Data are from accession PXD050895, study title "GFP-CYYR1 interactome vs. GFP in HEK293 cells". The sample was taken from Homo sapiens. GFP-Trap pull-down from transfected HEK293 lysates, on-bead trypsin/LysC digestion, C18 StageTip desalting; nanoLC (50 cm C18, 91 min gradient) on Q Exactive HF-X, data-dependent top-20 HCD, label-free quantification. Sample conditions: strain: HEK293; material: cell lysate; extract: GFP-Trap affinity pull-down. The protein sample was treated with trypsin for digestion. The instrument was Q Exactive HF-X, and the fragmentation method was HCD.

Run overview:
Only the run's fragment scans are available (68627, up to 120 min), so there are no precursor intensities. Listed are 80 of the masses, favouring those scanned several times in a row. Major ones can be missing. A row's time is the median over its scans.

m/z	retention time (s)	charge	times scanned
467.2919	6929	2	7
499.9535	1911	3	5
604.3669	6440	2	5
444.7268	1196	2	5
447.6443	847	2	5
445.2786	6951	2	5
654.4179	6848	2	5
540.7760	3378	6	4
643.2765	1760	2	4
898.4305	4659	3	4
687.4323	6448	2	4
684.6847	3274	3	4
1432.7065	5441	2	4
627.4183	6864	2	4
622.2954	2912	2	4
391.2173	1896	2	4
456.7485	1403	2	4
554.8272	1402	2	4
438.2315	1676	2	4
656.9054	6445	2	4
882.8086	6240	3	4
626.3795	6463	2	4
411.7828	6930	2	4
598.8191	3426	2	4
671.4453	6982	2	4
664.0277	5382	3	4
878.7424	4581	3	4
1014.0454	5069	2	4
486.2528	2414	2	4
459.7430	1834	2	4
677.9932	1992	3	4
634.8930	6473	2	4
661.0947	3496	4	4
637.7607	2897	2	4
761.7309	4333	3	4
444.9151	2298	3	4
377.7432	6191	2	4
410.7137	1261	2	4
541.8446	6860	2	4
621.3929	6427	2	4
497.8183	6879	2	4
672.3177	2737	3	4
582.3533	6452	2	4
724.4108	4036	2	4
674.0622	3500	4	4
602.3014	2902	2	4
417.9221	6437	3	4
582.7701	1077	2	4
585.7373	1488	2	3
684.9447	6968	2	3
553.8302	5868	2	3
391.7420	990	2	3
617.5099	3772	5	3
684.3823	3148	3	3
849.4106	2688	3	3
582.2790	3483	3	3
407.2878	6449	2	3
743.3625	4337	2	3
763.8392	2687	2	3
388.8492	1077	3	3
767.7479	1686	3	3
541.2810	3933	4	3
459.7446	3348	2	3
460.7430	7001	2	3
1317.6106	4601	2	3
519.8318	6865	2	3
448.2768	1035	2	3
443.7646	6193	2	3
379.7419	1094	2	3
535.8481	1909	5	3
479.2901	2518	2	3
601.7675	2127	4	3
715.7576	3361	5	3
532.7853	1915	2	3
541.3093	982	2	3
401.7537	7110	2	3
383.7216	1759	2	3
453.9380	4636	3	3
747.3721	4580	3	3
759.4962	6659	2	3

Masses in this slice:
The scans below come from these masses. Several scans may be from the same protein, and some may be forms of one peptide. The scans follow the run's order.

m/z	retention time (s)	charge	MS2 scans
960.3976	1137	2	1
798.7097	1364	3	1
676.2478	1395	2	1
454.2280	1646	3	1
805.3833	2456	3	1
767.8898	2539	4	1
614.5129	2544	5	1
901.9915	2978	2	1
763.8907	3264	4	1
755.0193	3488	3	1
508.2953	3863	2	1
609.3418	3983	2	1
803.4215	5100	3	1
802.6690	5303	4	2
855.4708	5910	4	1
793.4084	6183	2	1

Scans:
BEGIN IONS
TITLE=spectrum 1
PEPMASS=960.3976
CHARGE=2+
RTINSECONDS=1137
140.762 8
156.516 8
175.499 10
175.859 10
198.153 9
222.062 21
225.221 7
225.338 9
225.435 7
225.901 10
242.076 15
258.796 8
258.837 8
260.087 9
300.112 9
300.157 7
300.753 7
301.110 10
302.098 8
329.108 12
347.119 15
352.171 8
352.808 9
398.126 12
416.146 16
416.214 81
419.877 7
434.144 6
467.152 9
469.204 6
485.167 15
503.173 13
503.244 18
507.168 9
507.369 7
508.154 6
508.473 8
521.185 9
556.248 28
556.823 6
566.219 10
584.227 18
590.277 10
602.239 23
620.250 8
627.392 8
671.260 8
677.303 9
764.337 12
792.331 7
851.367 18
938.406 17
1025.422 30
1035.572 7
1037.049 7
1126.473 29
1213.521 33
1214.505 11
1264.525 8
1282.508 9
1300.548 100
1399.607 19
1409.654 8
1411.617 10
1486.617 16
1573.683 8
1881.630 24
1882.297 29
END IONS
Ions assigned:
416.214,y(4)
503.244,y(5) +S
590.277,y(6) +S
677.303,y(7) +S
764.337,y(8) +S
851.367,y(9) +S
938.406,y(10) +S
1025.422,y(11) +S
1126.473,y(12) +T
1213.521,y(13) +S
1300.548,y(14) +S
1399.607,y(15) +V
1573.683,y(17) +SS
260.087,b(3) +DSG
347.119,b(4) +S
434.144,b(5) +S
521.185,b(6) +S
620.250,b(7) +V
242.076,b(3)-H2O
329.108,b(4)-H2O
416.146,b(5)-H2O
503.173,b(6)-H2O
602.239,b(7)-H2O
Best hit: DSGSSSVSSTSSSSSSSPGDK [secure, 99%]
Protein: Zinc finger protein 703 (ZNF703, Q9H7S9)

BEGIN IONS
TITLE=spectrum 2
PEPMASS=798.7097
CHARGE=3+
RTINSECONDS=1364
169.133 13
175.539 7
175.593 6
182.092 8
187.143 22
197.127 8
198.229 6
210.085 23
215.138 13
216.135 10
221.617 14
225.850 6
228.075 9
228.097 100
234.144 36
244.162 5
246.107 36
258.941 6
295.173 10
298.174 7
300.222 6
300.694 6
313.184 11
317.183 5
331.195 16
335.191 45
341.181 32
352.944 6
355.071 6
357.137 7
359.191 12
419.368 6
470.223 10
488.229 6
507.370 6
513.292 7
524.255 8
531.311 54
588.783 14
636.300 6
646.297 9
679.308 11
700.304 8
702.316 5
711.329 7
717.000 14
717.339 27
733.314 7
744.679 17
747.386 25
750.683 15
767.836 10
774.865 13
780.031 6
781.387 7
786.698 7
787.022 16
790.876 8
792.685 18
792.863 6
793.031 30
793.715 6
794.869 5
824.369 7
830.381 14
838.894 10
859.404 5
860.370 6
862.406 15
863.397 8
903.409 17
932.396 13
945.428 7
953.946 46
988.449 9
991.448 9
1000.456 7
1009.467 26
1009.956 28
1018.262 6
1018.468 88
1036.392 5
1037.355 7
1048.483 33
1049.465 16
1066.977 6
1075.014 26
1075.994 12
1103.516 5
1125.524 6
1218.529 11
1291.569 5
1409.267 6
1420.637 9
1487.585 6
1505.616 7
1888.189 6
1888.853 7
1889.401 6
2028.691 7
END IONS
Ions assigned:
234.144,y(2) +SK
335.191,y(3) +T
531.311,y(5) +PV
747.386,y(7) +SE
862.406,y(8) +D
991.448,y(9) +E
1048.483,y(10) +G
588.783,y(11)²⁺ +K
1291.569,y(12) +D
646.297,y(12)²⁺
1420.637,y(13) +E
774.865,y(14)²⁺ +K
838.894,y(15)²⁺ +Q
903.409,y(16)²⁺ +E
953.946,y(17)²⁺ +T
1018.468,y(18)²⁺ +E
1075.014,y(19)²⁺ +I
1125.524,y(20)²⁺ +T
750.683,y(20)³⁺
246.107,b(3) +GST
359.191,b(4) +I
488.229,b(5) +E
1103.516,b(10)
1218.529,b(11) +D
824.369,b(15)²⁺
932.396,b(17)²⁺ +SE
216.135,y(2)-H2O
317.183,y(3)-H2O
513.292,y(5)-H2O
702.316,y(13)-NH3²⁺
830.381,y(15)-NH3²⁺
1888.853,y(17)-H2O
945.428,y(17)-NH3²⁺
1009.467,y(18)-H2O²⁺
1009.956,y(18)-NH3²⁺
228.097,b(3)-H2O
341.181,b(4)-H2O
470.223,b(5)-H2O
700.304,b(7)-H2O
331.195,a(4)
793.031,parent-NH3³⁺
169.133,PV-CO internal
187.143,TI-CO internal
197.127,PV internal
215.138,TI internal
298.174,PVT internal
Best hit: GSTIETEQKEDKGEDSEPVTSK [secure, 99%]
Protein: Protein enabled homolog (ENAH, Q8N8S7)

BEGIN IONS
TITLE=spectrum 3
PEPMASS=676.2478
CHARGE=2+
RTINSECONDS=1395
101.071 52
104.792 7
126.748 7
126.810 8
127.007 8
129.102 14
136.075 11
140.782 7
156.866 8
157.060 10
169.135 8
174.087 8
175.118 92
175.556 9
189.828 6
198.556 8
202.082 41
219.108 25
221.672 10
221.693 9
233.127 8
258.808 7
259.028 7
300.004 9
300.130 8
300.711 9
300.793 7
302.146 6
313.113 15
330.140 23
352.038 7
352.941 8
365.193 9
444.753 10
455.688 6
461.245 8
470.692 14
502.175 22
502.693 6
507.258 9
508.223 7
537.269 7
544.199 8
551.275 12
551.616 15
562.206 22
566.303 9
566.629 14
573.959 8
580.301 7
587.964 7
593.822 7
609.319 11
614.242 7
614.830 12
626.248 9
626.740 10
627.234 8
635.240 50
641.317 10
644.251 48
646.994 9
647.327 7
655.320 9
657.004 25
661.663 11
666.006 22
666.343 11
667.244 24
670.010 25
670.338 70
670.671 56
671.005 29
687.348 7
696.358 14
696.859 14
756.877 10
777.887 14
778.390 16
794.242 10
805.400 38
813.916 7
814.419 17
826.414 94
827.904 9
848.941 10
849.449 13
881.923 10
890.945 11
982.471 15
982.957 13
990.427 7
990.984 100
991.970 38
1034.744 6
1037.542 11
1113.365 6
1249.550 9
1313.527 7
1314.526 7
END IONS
Ions assigned: -
Best hit: no reliable match

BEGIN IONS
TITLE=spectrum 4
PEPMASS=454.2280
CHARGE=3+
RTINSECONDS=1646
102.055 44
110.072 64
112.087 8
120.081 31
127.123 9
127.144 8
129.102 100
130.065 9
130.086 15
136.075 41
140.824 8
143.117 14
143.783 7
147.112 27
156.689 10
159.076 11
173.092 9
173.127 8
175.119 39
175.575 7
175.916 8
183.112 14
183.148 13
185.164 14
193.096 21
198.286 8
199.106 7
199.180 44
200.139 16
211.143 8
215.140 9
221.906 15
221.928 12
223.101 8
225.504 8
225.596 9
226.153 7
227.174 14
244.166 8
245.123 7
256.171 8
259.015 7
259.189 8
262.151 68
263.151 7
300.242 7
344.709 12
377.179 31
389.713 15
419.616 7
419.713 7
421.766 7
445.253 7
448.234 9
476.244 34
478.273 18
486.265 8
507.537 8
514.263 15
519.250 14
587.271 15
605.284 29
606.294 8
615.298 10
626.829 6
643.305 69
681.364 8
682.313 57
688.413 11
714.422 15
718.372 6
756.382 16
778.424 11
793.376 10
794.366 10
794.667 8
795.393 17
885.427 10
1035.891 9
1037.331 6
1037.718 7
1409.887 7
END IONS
Ions assigned:
175.119,y(1) +R
262.151,y(2) +S
377.179,y(3) +D
476.244,y(4) +V
605.284,y(5) +E
718.372,y(6) +I
514.263,b(4)
643.305,b(5) +E
756.382,b(6) +I
885.427,b(7) +E
245.123,y(2)-NH3
587.271,y(5)-H2O
120.081,b(2)-NH3²⁺
486.265,a(4)
102.055,Imm-E
112.087,Imm-R-NH3
Best hit: VREEEIEVDSR [secure, 99%]
Protein: Nucleolar and coiled-body phosphoprotein 1 (NOLC1, Q14978)

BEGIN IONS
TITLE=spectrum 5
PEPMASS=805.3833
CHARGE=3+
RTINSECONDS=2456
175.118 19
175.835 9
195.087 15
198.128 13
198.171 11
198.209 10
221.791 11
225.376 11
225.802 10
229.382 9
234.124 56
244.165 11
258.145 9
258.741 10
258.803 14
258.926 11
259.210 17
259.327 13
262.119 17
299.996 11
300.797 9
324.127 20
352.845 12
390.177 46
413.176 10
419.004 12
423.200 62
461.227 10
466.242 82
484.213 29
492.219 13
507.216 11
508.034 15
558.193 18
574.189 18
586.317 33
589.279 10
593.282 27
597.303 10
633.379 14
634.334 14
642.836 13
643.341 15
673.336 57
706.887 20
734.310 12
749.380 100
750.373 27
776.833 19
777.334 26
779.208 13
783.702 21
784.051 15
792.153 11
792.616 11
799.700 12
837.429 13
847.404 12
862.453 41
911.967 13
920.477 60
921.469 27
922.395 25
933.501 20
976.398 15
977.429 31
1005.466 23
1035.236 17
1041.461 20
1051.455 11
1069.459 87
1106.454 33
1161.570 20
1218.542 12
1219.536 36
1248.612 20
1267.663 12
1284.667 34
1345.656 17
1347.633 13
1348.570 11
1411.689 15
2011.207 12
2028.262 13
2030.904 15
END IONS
Ions assigned:
593.282,y(6)
749.380,y(8) +GV
862.453,y(9) +I
933.501,y(10) +A
1161.570,y(13) +GGN
1248.612,y(14) +S
1345.656,y(15) +P
673.336,y(15)²⁺
734.310,b(6)
922.395,b(8) +TS
1069.459,b(9) +F
776.833,b(15)²⁺
461.227,y(5)-H2O
1051.455,b(9)-H2O
1041.461,a(9)
799.700,parent-NH3³⁺
413.176,PSGGN internal
484.213,PSGGNA internal
777.334,b(15)²⁺ 13C
Best hit: VSRM(+15.99)EDTSFPSGGNAIGVNSASSK [probable, 90%]
Protein: Protein enabled homolog (ENAH, Q8N8S7)

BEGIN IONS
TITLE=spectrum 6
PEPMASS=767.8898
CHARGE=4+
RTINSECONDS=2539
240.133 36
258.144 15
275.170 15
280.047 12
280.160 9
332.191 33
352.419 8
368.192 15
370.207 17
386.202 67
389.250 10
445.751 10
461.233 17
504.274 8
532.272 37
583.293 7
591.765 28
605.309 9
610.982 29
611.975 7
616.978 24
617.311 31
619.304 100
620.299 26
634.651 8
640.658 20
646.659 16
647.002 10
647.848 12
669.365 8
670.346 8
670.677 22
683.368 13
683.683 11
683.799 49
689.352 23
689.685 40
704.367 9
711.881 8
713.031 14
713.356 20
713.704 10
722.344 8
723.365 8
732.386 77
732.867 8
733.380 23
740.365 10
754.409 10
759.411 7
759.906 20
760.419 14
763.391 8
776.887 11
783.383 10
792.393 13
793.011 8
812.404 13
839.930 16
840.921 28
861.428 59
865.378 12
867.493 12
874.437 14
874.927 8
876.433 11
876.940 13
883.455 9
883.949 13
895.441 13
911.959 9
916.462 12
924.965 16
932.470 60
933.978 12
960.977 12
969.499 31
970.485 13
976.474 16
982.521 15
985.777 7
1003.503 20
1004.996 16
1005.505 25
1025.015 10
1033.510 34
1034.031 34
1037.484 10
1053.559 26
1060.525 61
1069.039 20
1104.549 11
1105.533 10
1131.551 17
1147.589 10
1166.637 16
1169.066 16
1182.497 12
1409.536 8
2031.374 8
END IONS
Ions assigned:
275.170,y(3) +AGK
332.191,y(4) +G
461.233,y(5) +E
532.272,y(6) +A
619.304,y(7) +S
732.386,y(8) +L
861.428,y(9) +E
932.470,y(10) +A
1003.503,y(11) +A
1060.525,y(12) +G
1131.551,y(13) +A
258.144,b(2) +EK
386.202,b(3) +Q
982.521,b(9)
783.383,b(15)²⁺
839.930,b(16)²⁺ +L
883.455,b(17)²⁺ +S
933.978,b(18)²⁺ +T
969.499,b(19)²⁺ +A
646.659,b(19)³⁺
1004.996,b(20)²⁺ +A
670.346,b(20)³⁺
1033.510,b(21)²⁺ +G
689.352,b(21)³⁺
1069.039,b(22)²⁺ +A
713.031,b(22)³⁺
1104.549,b(23)²⁺ +A
1169.066,b(24)²⁺ +E
240.133,b(2)-H2O
368.192,b(3)-H2O
874.437,b(17)-H2O²⁺
874.927,b(17)-NH3²⁺
924.965,b(18)-H2O²⁺
960.977,b(19)-NH3²⁺
1025.015,b(21)-NH3²⁺
763.391,parent-H2O⁴⁺
689.685,b(21)³⁺ 13C
883.949,b(17)²⁺ 13C
1005.505,b(20)²⁺ 13C
Best hit: EKQPPPPAHRGPADSLSTAAGAAELSAEGAGK [secure, 99%]
Protein: Interferon regulatory factor 2-binding protein 2 (IRF2BP2, Q7Z5L9)
Likely interfering peptide: LGAQLADLHLDNKK/2 at m/z 768.43, with b(4) 370.207, y(3) 389.250, y(4) 504.274, y(9) 1053.559

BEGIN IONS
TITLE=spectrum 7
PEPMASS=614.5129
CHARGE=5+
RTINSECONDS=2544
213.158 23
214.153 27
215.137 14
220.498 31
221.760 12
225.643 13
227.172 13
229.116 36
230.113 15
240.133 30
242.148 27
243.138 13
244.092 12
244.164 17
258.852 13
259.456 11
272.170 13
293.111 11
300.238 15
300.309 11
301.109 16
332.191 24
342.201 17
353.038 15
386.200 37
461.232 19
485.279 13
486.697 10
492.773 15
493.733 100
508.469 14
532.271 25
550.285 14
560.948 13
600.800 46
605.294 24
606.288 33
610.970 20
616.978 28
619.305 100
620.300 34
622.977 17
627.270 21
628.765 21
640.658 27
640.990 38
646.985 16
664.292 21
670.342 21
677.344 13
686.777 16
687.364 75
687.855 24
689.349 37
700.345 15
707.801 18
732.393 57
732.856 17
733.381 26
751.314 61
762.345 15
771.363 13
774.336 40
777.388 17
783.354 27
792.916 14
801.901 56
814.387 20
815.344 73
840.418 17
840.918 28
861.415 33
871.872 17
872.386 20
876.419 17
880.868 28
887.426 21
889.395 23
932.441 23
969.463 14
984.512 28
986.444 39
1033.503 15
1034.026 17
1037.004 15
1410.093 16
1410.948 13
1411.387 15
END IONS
Same neutral mass as scan 6, in a different charge state and at about the same time. The peaks in common include scan 6's b(20)³⁺, b(21)³⁺, y(4), y(5), y(6), y(7), y(8) and y(9).
Ions assigned:
332.191,y(4)
461.232,y(5) +E
532.271,y(6) +A
619.305,y(7) +S
732.393,y(8) +L
861.415,y(9) +E
386.200,b(3) +EKQ
622.977,b(18)³⁺
670.342,b(20)³⁺ +AA
689.349,b(21)³⁺ +G
240.133,b(2)-H2O
Best hit: EKQPPPPAHRGPADSLSTAAGAAELSAEGAGK [probable, 90%]
Protein: Interferon regulatory factor 2-binding protein 2 (IRF2BP2, Q7Z5L9)

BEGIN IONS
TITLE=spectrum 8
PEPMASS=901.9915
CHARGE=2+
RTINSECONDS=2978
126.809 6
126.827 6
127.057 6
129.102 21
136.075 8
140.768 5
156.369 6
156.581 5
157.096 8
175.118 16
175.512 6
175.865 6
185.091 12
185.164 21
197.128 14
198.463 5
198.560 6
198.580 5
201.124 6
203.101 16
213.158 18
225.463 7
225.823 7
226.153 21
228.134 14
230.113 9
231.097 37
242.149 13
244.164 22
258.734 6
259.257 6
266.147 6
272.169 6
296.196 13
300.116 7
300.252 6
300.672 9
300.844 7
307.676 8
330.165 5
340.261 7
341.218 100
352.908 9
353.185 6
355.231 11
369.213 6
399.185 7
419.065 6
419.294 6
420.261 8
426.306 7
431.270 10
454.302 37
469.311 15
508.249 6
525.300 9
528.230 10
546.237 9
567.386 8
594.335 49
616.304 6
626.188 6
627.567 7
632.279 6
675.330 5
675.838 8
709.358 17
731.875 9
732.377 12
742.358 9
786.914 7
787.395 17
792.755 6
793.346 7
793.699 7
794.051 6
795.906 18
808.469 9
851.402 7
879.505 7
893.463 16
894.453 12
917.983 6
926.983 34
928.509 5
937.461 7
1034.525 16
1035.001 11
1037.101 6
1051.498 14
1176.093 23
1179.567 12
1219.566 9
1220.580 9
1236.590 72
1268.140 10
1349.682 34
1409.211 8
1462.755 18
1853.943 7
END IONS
Ions assigned:
431.270,y(3) +RQK
594.335,y(4) +Y
709.358,y(5) +D
937.461,y(7) +EV
1051.498,y(8) +N
1179.567,y(9) +Q
1236.590,y(10) +G
1349.682,y(11) +L
675.330,y(11)²⁺
1462.755,y(12) +L
731.875,y(12)²⁺
795.906,y(13)²⁺ +Q
213.158,b(2) +IV
341.218,b(3) +Q
454.302,b(4) +L
567.386,b(5) +L
129.102,y(1)-H2O
1219.566,y(10)-NH3
786.914,y(13)-H2O²⁺
787.395,y(13)-NH3²⁺
185.164,a(2)
426.306,a(4)
893.463,parent-NH3²⁺
228.134,VQ internal
242.149,QL internal
355.231,QLL internal
136.075,Imm-Y
675.838,y(11)²⁺ 13C
732.377,y(12)²⁺ 13C
Best hit: IVQLLGQNEVDYRQK [secure, 99%]
Protein: Uridine-cytidine kinase 2 (UCK2, Q9BZX2)
Likely interfering peptide: TEVSEPVVTQPSPSVSQPSTSQSEEKAPELPKPK/4 at m/z 901.96, with b(2) 231.097, y(2) 244.164, b(3) 330.165, y(4) 469.311, b(5) 546.237, b(7) 742.358

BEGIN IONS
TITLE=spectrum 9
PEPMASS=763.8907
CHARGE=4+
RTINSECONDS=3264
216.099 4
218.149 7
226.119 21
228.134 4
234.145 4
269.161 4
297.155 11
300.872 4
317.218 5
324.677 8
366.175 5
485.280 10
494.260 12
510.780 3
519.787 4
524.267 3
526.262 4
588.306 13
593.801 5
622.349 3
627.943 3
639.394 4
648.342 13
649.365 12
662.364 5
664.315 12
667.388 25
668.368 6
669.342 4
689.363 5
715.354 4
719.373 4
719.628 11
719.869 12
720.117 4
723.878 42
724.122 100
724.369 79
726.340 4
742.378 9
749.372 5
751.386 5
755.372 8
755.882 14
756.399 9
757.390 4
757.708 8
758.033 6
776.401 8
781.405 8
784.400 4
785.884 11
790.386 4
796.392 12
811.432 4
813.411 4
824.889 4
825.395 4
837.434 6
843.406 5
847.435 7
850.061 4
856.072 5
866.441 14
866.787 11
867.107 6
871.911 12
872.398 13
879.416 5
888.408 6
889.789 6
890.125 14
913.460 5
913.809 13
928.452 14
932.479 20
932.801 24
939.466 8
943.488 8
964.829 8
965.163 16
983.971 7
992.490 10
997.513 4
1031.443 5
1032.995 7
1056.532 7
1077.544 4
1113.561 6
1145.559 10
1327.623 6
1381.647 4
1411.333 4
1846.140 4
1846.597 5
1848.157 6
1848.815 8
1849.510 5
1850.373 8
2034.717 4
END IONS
Ions assigned:
234.145,y(2) +SK
494.260,y(4) +PY
622.349,y(5) +K
943.488,y(8) +SSF
593.801,y(10)²⁺ +DK
742.378,y(13)²⁺ +PAE
785.884,y(14)²⁺ +S
524.267,y(14)³⁺
843.406,y(15)²⁺ +D
871.911,y(16)²⁺ +G
928.452,y(17)²⁺ +L
992.490,y(18)²⁺ +Q
1056.532,y(19)²⁺ +K
813.411,y(23)³⁺
889.789,y(26)³⁺ +ASA
913.460,y(27)³⁺ +A
932.479,y(28)³⁺ +G
964.829,y(29)³⁺ +P
723.878,y(29)⁴⁺
755.372,b(10)
784.400,b(18)²⁺
983.971,y(18)-NH3²⁺
366.175,b(5)-H2O
228.134,a(3)
890.125,y(26)³⁺ 13C
965.163,y(29)³⁺ 13C
Best hit: SAPGAASAAAALKQLGDSPAEDKSSFKPYSK with an M+2 precursor [secure, 99%]
Protein: Zinc finger protein 703 (ZNF703, Q9H7S9)

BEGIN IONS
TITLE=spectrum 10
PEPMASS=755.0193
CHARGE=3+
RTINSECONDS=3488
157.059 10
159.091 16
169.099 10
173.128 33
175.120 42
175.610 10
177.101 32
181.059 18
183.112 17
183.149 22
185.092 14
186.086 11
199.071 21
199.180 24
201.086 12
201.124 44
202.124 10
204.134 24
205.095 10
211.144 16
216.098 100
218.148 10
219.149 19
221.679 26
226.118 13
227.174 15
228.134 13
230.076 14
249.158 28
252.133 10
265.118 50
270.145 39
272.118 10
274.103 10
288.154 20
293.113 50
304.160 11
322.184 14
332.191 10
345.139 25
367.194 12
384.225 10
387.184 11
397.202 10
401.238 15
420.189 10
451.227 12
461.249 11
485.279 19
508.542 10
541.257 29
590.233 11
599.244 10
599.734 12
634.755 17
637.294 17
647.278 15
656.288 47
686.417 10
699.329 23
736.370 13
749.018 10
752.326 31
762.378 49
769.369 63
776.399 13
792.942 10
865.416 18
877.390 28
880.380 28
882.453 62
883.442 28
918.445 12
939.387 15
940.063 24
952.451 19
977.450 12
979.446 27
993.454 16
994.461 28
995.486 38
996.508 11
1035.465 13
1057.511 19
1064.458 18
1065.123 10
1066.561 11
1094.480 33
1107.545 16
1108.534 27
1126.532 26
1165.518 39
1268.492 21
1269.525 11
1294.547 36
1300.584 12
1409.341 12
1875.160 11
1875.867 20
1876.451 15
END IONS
Ions assigned:
397.202,y(3) +YSK
541.257,y(5) +GS
656.288,y(6) +D
769.369,y(7) +L
882.453,y(8) +L
1066.561,y(10) +AI
293.113,b(2) +YE
599.244,b(10)²⁺
1268.492,b(11) +A
634.755,b(11)²⁺
865.416,y(8)-NH3
977.450,y(18)-NH3²⁺
590.233,b(10)-H2O²⁺
265.118,a(2)
749.018,parent-H2O³⁺
Best hit: YEEAEKDCTQAILLDGSYSK [probable, 90%]
Protein: RNA polymerase II-associated protein 3 (RPAP3, Q9H6T3)
Likely interfering peptide: ISSLLEEQFQQGK/2 at m/z 753.89, with b(2) 201.124, y(2) 204.134, b(3) 288.154, y(3) 332.191, b(4) 401.238, y(8) 993.454

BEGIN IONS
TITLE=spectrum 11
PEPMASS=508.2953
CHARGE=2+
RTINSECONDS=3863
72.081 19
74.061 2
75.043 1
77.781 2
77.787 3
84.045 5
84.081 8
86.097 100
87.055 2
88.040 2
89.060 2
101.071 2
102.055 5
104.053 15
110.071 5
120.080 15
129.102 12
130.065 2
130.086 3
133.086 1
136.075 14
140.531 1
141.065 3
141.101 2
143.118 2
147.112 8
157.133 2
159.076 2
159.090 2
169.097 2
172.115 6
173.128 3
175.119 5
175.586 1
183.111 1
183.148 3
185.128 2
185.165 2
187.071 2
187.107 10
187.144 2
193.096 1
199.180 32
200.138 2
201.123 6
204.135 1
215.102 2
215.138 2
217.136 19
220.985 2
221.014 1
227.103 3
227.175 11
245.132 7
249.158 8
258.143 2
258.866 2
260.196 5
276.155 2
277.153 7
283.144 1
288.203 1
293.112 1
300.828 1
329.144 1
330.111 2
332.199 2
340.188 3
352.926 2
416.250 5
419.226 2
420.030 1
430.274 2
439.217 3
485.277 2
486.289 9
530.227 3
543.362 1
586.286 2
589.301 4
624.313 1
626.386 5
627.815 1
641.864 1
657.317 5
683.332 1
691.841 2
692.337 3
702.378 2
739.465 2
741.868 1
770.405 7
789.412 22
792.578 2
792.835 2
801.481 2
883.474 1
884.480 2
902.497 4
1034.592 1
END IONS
Ions assigned:
147.112,y(1) +K
260.196,y(2) +I
486.289,y(4) +PE
589.301,y(5) +C
702.378,y(6) +L
789.412,y(7) +S
902.497,y(8) +L
227.175,b(2) +IL
129.102,y(1)-H2O
130.086,y(1)-NH3
884.480,y(8)-H2O
199.180,a(2)
330.111,CPE internal
340.188,PEI internal
84.045,Imm-E-H2O
84.081,Imm-K-NH3
86.097,Imm-L/I
102.055,Imm-E
Best hit: ILSLCPEIK [secure, 99%]
Protein: Pyridoxal phosphate homeostasis protein (PLPBP, O94903)
Likely interfering peptide: MLLAFYEK/2 at m/z 507.77, with b(2) 245.132, y(2) 276.155, y(3) 439.217, y(4) 586.286, y(5) 657.317, y(6) 770.405

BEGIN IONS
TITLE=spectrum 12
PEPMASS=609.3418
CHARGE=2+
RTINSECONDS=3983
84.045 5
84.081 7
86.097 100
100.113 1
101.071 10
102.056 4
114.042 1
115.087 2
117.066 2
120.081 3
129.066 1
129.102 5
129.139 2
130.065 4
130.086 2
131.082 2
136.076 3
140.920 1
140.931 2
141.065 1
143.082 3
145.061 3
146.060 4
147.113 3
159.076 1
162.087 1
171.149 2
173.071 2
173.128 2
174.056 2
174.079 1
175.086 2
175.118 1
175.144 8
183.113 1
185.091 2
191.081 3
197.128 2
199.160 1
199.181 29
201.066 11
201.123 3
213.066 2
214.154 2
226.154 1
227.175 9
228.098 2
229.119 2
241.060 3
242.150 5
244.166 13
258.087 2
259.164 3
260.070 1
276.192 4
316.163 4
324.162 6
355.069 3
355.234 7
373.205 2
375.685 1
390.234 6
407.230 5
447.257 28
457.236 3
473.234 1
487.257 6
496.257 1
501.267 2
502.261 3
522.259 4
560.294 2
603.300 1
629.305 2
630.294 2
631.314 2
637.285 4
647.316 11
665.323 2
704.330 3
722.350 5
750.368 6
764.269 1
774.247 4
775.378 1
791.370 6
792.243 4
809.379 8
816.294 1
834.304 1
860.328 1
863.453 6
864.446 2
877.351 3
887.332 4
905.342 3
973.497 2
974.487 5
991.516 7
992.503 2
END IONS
Ions assigned:
147.113,y(1) +K
244.166,y(2) +P
407.230,y(3) +Y
522.259,y(4) +D
637.285,y(5) +D
750.368,y(6) +L
375.685,y(6)²⁺
863.453,y(7) +L
991.516,y(8) +Q
496.257,y(8)²⁺
227.175,b(2) +II
355.234,b(3) +Q
129.102,y(1)-H2O
130.086,y(1)-NH3
226.154,y(2)-H2O
973.497,y(8)-H2O
974.487,y(8)-NH3
487.257,y(8)-H2O²⁺
199.181,a(2)
201.123,LD-CO internal
214.154,IQ-CO internal
229.119,LD internal
242.150,IQ internal
84.045,Imm-Q-NH3
84.081,Imm-K-NH3
86.097,Imm-L/I
101.071,Imm-Q
136.076,Imm-Y
Best hit: IIQLLDDYPK [secure, 99%]
Protein: Large ribosomal subunit protein uL10 (RPLP0, P05388) (or a close relative)

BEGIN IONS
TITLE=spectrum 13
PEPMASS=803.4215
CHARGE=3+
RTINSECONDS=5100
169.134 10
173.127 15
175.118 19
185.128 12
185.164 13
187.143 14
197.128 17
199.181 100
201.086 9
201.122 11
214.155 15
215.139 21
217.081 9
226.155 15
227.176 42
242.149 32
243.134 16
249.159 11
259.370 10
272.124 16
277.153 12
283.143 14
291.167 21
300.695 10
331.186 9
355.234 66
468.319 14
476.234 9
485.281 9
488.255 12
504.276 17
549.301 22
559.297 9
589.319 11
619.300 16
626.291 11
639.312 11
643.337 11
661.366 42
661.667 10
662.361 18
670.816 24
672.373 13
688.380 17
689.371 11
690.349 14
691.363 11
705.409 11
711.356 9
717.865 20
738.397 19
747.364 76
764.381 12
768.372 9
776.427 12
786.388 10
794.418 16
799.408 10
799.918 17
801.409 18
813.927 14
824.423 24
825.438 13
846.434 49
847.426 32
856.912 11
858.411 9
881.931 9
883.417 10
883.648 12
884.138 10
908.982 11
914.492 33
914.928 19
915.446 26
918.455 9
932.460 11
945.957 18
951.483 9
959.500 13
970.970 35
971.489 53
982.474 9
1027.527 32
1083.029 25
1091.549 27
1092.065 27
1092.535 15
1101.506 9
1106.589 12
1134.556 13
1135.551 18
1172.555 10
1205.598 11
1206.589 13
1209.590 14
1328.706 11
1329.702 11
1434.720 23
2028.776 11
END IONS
Compared with scan 12, this peptide measures about 1190.57 Da heavier. The peaks in common include scan 12's b(2) and b(3). Moved by the same mass, divided by the ion's charge: scan 12's y(2) to 1434.720 (y(14) here), y(6)²⁺ to 970.970 (y(18)²⁺ here), y(8)²⁺ to 1091.549 (y(20)²⁺ here).
Ions assigned:
291.167,y(3) +GSK
504.276,y(5) +NV
619.300,y(6) +D
690.349,y(7) +A
747.364,y(8) +G
846.434,y(9) +V
959.500,y(10) +I
1106.589,y(11) +F
1209.590,y(12) +C
1434.720,y(14) +PK
717.865,y(14)²⁺
799.408,y(15)²⁺ +Y
856.912,y(16)²⁺ +D
970.970,y(18)²⁺ +LD
1027.527,y(19)²⁺ +L
1091.549,y(20)²⁺ +Q
227.176,b(2) +II
355.234,b(3) +Q
468.319,b(4) +L
1083.029,y(20)-NH3²⁺
794.418,b(7)-NH3
643.337,b(11)-NH3²⁺
199.181,a(2)
476.234,PKCF internal
589.319,PKCFI internal
688.380,PKCFIV internal
Best hit: IIQLLDDYPKCFIVGADNVGSK [secure, 99%]
Protein: Large ribosomal subunit protein uL10 (RPLP0, P05388) (or a close relative)

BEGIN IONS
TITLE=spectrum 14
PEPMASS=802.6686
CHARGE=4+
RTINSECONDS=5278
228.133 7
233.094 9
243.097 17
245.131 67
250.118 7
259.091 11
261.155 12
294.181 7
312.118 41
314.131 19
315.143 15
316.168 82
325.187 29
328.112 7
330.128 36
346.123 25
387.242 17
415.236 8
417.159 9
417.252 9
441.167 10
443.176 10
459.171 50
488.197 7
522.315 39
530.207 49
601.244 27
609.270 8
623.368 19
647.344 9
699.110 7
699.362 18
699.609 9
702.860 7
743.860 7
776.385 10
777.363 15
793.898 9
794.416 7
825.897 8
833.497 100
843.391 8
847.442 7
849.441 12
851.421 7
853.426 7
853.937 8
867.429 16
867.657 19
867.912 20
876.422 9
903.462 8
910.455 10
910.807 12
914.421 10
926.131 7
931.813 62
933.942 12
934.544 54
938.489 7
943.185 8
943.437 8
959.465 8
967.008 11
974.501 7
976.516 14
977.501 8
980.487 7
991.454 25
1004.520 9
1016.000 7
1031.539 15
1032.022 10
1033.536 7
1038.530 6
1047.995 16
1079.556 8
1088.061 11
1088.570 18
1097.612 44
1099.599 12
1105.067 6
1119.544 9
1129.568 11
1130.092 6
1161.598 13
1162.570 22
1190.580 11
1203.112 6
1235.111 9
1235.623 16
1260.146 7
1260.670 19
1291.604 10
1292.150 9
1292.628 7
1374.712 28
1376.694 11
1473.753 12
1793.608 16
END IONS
Ions assigned:
777.363,y(6)
876.422,y(7) +V
1004.520,y(8) +K
1119.544,y(9) +D
1190.580,y(10) +A
967.008,y(17)²⁺
1031.539,y(18)²⁺ +E
1088.061,y(19)²⁺ +L
1161.598,y(20)²⁺ +M(+15.99)
1235.111,y(21)²⁺ +F
931.813,y(24)³⁺ +PNL
245.131,b(2) +LM
316.168,b(3) +A
415.236,b(4) +V
1033.536,b(9)
1376.694,b(12) +LET
1079.556,y(19)-NH3²⁺
1473.753,y(26)-NH3²⁺
1129.568,b(10)-NH3
387.242,a(4)
325.187,PNL internal
1088.570,y(19)²⁺ 13C
1235.623,y(21)²⁺ 13C
Best hit: LMAVPNLFM(+15.99)LETVDSVKLADKVNSSWQR [secure, 99%]
Protein: Pyridoxal phosphate homeostasis protein (PLPBP, O94903)

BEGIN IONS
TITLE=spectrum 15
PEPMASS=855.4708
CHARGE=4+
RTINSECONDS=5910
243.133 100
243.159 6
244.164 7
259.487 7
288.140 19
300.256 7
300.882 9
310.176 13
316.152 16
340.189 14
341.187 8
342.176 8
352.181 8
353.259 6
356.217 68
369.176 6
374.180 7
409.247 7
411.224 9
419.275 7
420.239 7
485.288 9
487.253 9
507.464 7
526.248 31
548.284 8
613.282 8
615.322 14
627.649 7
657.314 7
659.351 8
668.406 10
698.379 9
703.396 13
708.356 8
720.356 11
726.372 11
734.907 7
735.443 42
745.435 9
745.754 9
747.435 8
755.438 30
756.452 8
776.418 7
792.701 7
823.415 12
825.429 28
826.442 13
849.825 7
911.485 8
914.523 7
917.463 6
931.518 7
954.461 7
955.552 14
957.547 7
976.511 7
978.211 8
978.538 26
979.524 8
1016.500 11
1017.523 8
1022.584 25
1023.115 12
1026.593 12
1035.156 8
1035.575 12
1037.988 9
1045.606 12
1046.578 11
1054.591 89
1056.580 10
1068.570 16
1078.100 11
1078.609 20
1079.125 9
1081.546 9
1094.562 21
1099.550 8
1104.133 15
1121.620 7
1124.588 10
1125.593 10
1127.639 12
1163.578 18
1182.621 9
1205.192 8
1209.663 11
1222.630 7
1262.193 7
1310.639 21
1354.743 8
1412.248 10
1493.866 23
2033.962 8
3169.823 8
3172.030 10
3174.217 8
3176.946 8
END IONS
Ions assigned:
668.406,y(6)
755.438,y(7) +S
955.552,y(9) +TV
1026.593,y(10) +A
1493.866,y(15)
747.435,y(15)²⁺
1054.591,y(20)²⁺
703.396,y(20)³⁺
1104.133,y(21)²⁺ +V
978.211,y(28)³⁺
243.133,b(2) +IE
356.217,b(3) +I
487.253,b(4) +M
826.442,b(7) +PEL
1022.584,y(20)-CH4SO²⁺
316.152,DSL internal
340.189,PEL internal
411.224,PELA internal
526.248,PELAD internal
613.282,PELADS internal
978.538,y(28)³⁺ 13C
Best hit: IEIMPELADSLVPM(+15.99)EIKPGISLATVSAVLHTK [probable, 90%]
Protein: Integrator complex subunit 9 (INTS9, Q9NV88)

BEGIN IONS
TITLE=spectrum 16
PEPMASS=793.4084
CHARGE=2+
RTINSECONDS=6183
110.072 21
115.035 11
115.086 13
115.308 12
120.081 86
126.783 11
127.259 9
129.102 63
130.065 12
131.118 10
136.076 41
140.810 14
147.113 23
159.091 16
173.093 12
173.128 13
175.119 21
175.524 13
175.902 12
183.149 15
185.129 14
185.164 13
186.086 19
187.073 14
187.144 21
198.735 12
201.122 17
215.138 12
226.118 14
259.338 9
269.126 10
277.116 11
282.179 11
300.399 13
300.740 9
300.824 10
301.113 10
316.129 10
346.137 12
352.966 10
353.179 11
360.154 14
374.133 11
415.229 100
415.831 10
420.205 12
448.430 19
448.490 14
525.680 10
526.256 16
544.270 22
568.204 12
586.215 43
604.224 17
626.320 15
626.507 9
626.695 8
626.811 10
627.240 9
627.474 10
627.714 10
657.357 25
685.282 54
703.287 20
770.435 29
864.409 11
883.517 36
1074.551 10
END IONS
Ions assigned:
147.113,y(1) +K
415.229,y(4) +PGN
544.270,y(5) +E
657.357,y(6) +L
770.435,y(7) +L
883.517,y(8) +L
374.133,b(3) +(-17.03)-QDF
604.224,b(5) +ET
703.287,b(6) +V
129.102,y(1)-H2O
526.256,y(5)-H2O
586.215,b(5)-H2O
685.282,b(6)-H2O
346.137,a(3)
120.081,Imm-F
Best hit: (-17.03)-QDFETVLLLEPGNK [secure, 99%]
Protein: RNA polymerase II-associated protein 3 (RPAP3, Q9H6T3)

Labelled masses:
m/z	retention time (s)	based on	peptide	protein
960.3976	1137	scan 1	DSGSSSVSSTSSSSSSSPGDK	ZNF703
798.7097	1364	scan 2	GSTIETEQKEDKGEDSEPVTSK	ENAH
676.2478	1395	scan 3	unassigned	-
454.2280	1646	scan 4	VREEEIEVDSR	NOLC1
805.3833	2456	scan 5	VSRM(+15.99)EDTSFPSGGNAIGVNSASSK	ENAH
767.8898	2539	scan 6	EKQPPPPAHRGPADSLSTAAGAAELSAEGAGK	IRF2BP2
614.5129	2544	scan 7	EKQPPPPAHRGPADSLSTAAGAAELSAEGAGK	IRF2BP2
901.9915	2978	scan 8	IVQLLGQNEVDYRQK	UCK2
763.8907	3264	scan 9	SAPGAASAAAALKQLGDSPAEDKSSFKPYSK with an M+2 precursor	ZNF703
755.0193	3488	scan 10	YEEAEKDCTQAILLDGSYSK	RPAP3
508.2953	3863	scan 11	ILSLCPEIK	PLPBP
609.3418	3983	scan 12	IIQLLDDYPK	RPLP0 (or a close relative)
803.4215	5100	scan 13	IIQLLDDYPKCFIVGADNVGSK	RPLP0 (or a close relative)
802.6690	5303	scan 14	LMAVPNLFM(+15.99)LETVDSVKLADKVNSSWQR	PLPBP
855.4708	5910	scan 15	IEIMPELADSLVPM(+15.99)EIKPGISLATVSAVLHTK	INTS9
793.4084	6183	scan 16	(-17.03)-QDFETVLLLEPGNK	RPAP3

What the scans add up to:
- Scans 1 and 9: 2 peptides of Zinc finger protein 703 (ZNF703, Q9H7S9). These scans cover residues 129-159 and 169-189 of its 590 residues.
- Scans 2 and 5: 2 peptides of Protein enabled homolog (ENAH, Q8N8S7). These scans cover residues 404-427 and 462-483 of its 591 residues.
- Scans 10 and 16: 2 peptides of RNA polymerase II-associated protein 3 (RPAP3, Q9H6T3). These scans cover residues 332-351 and 371-384 of its 665 residues.
- Scans 11 and 14: 2 peptides of Pyridoxal phosphate homeostasis protein (PLPBP, O94903). These scans cover residues 82-90 and 105-132 of its 275 residues.
- Scans 12 and 13: 2 peptides of Large ribosomal subunit protein uL10 (RPLP0, P05388). These scans cover residues 17-38 of its 317 residues. Each could also come from a close relative.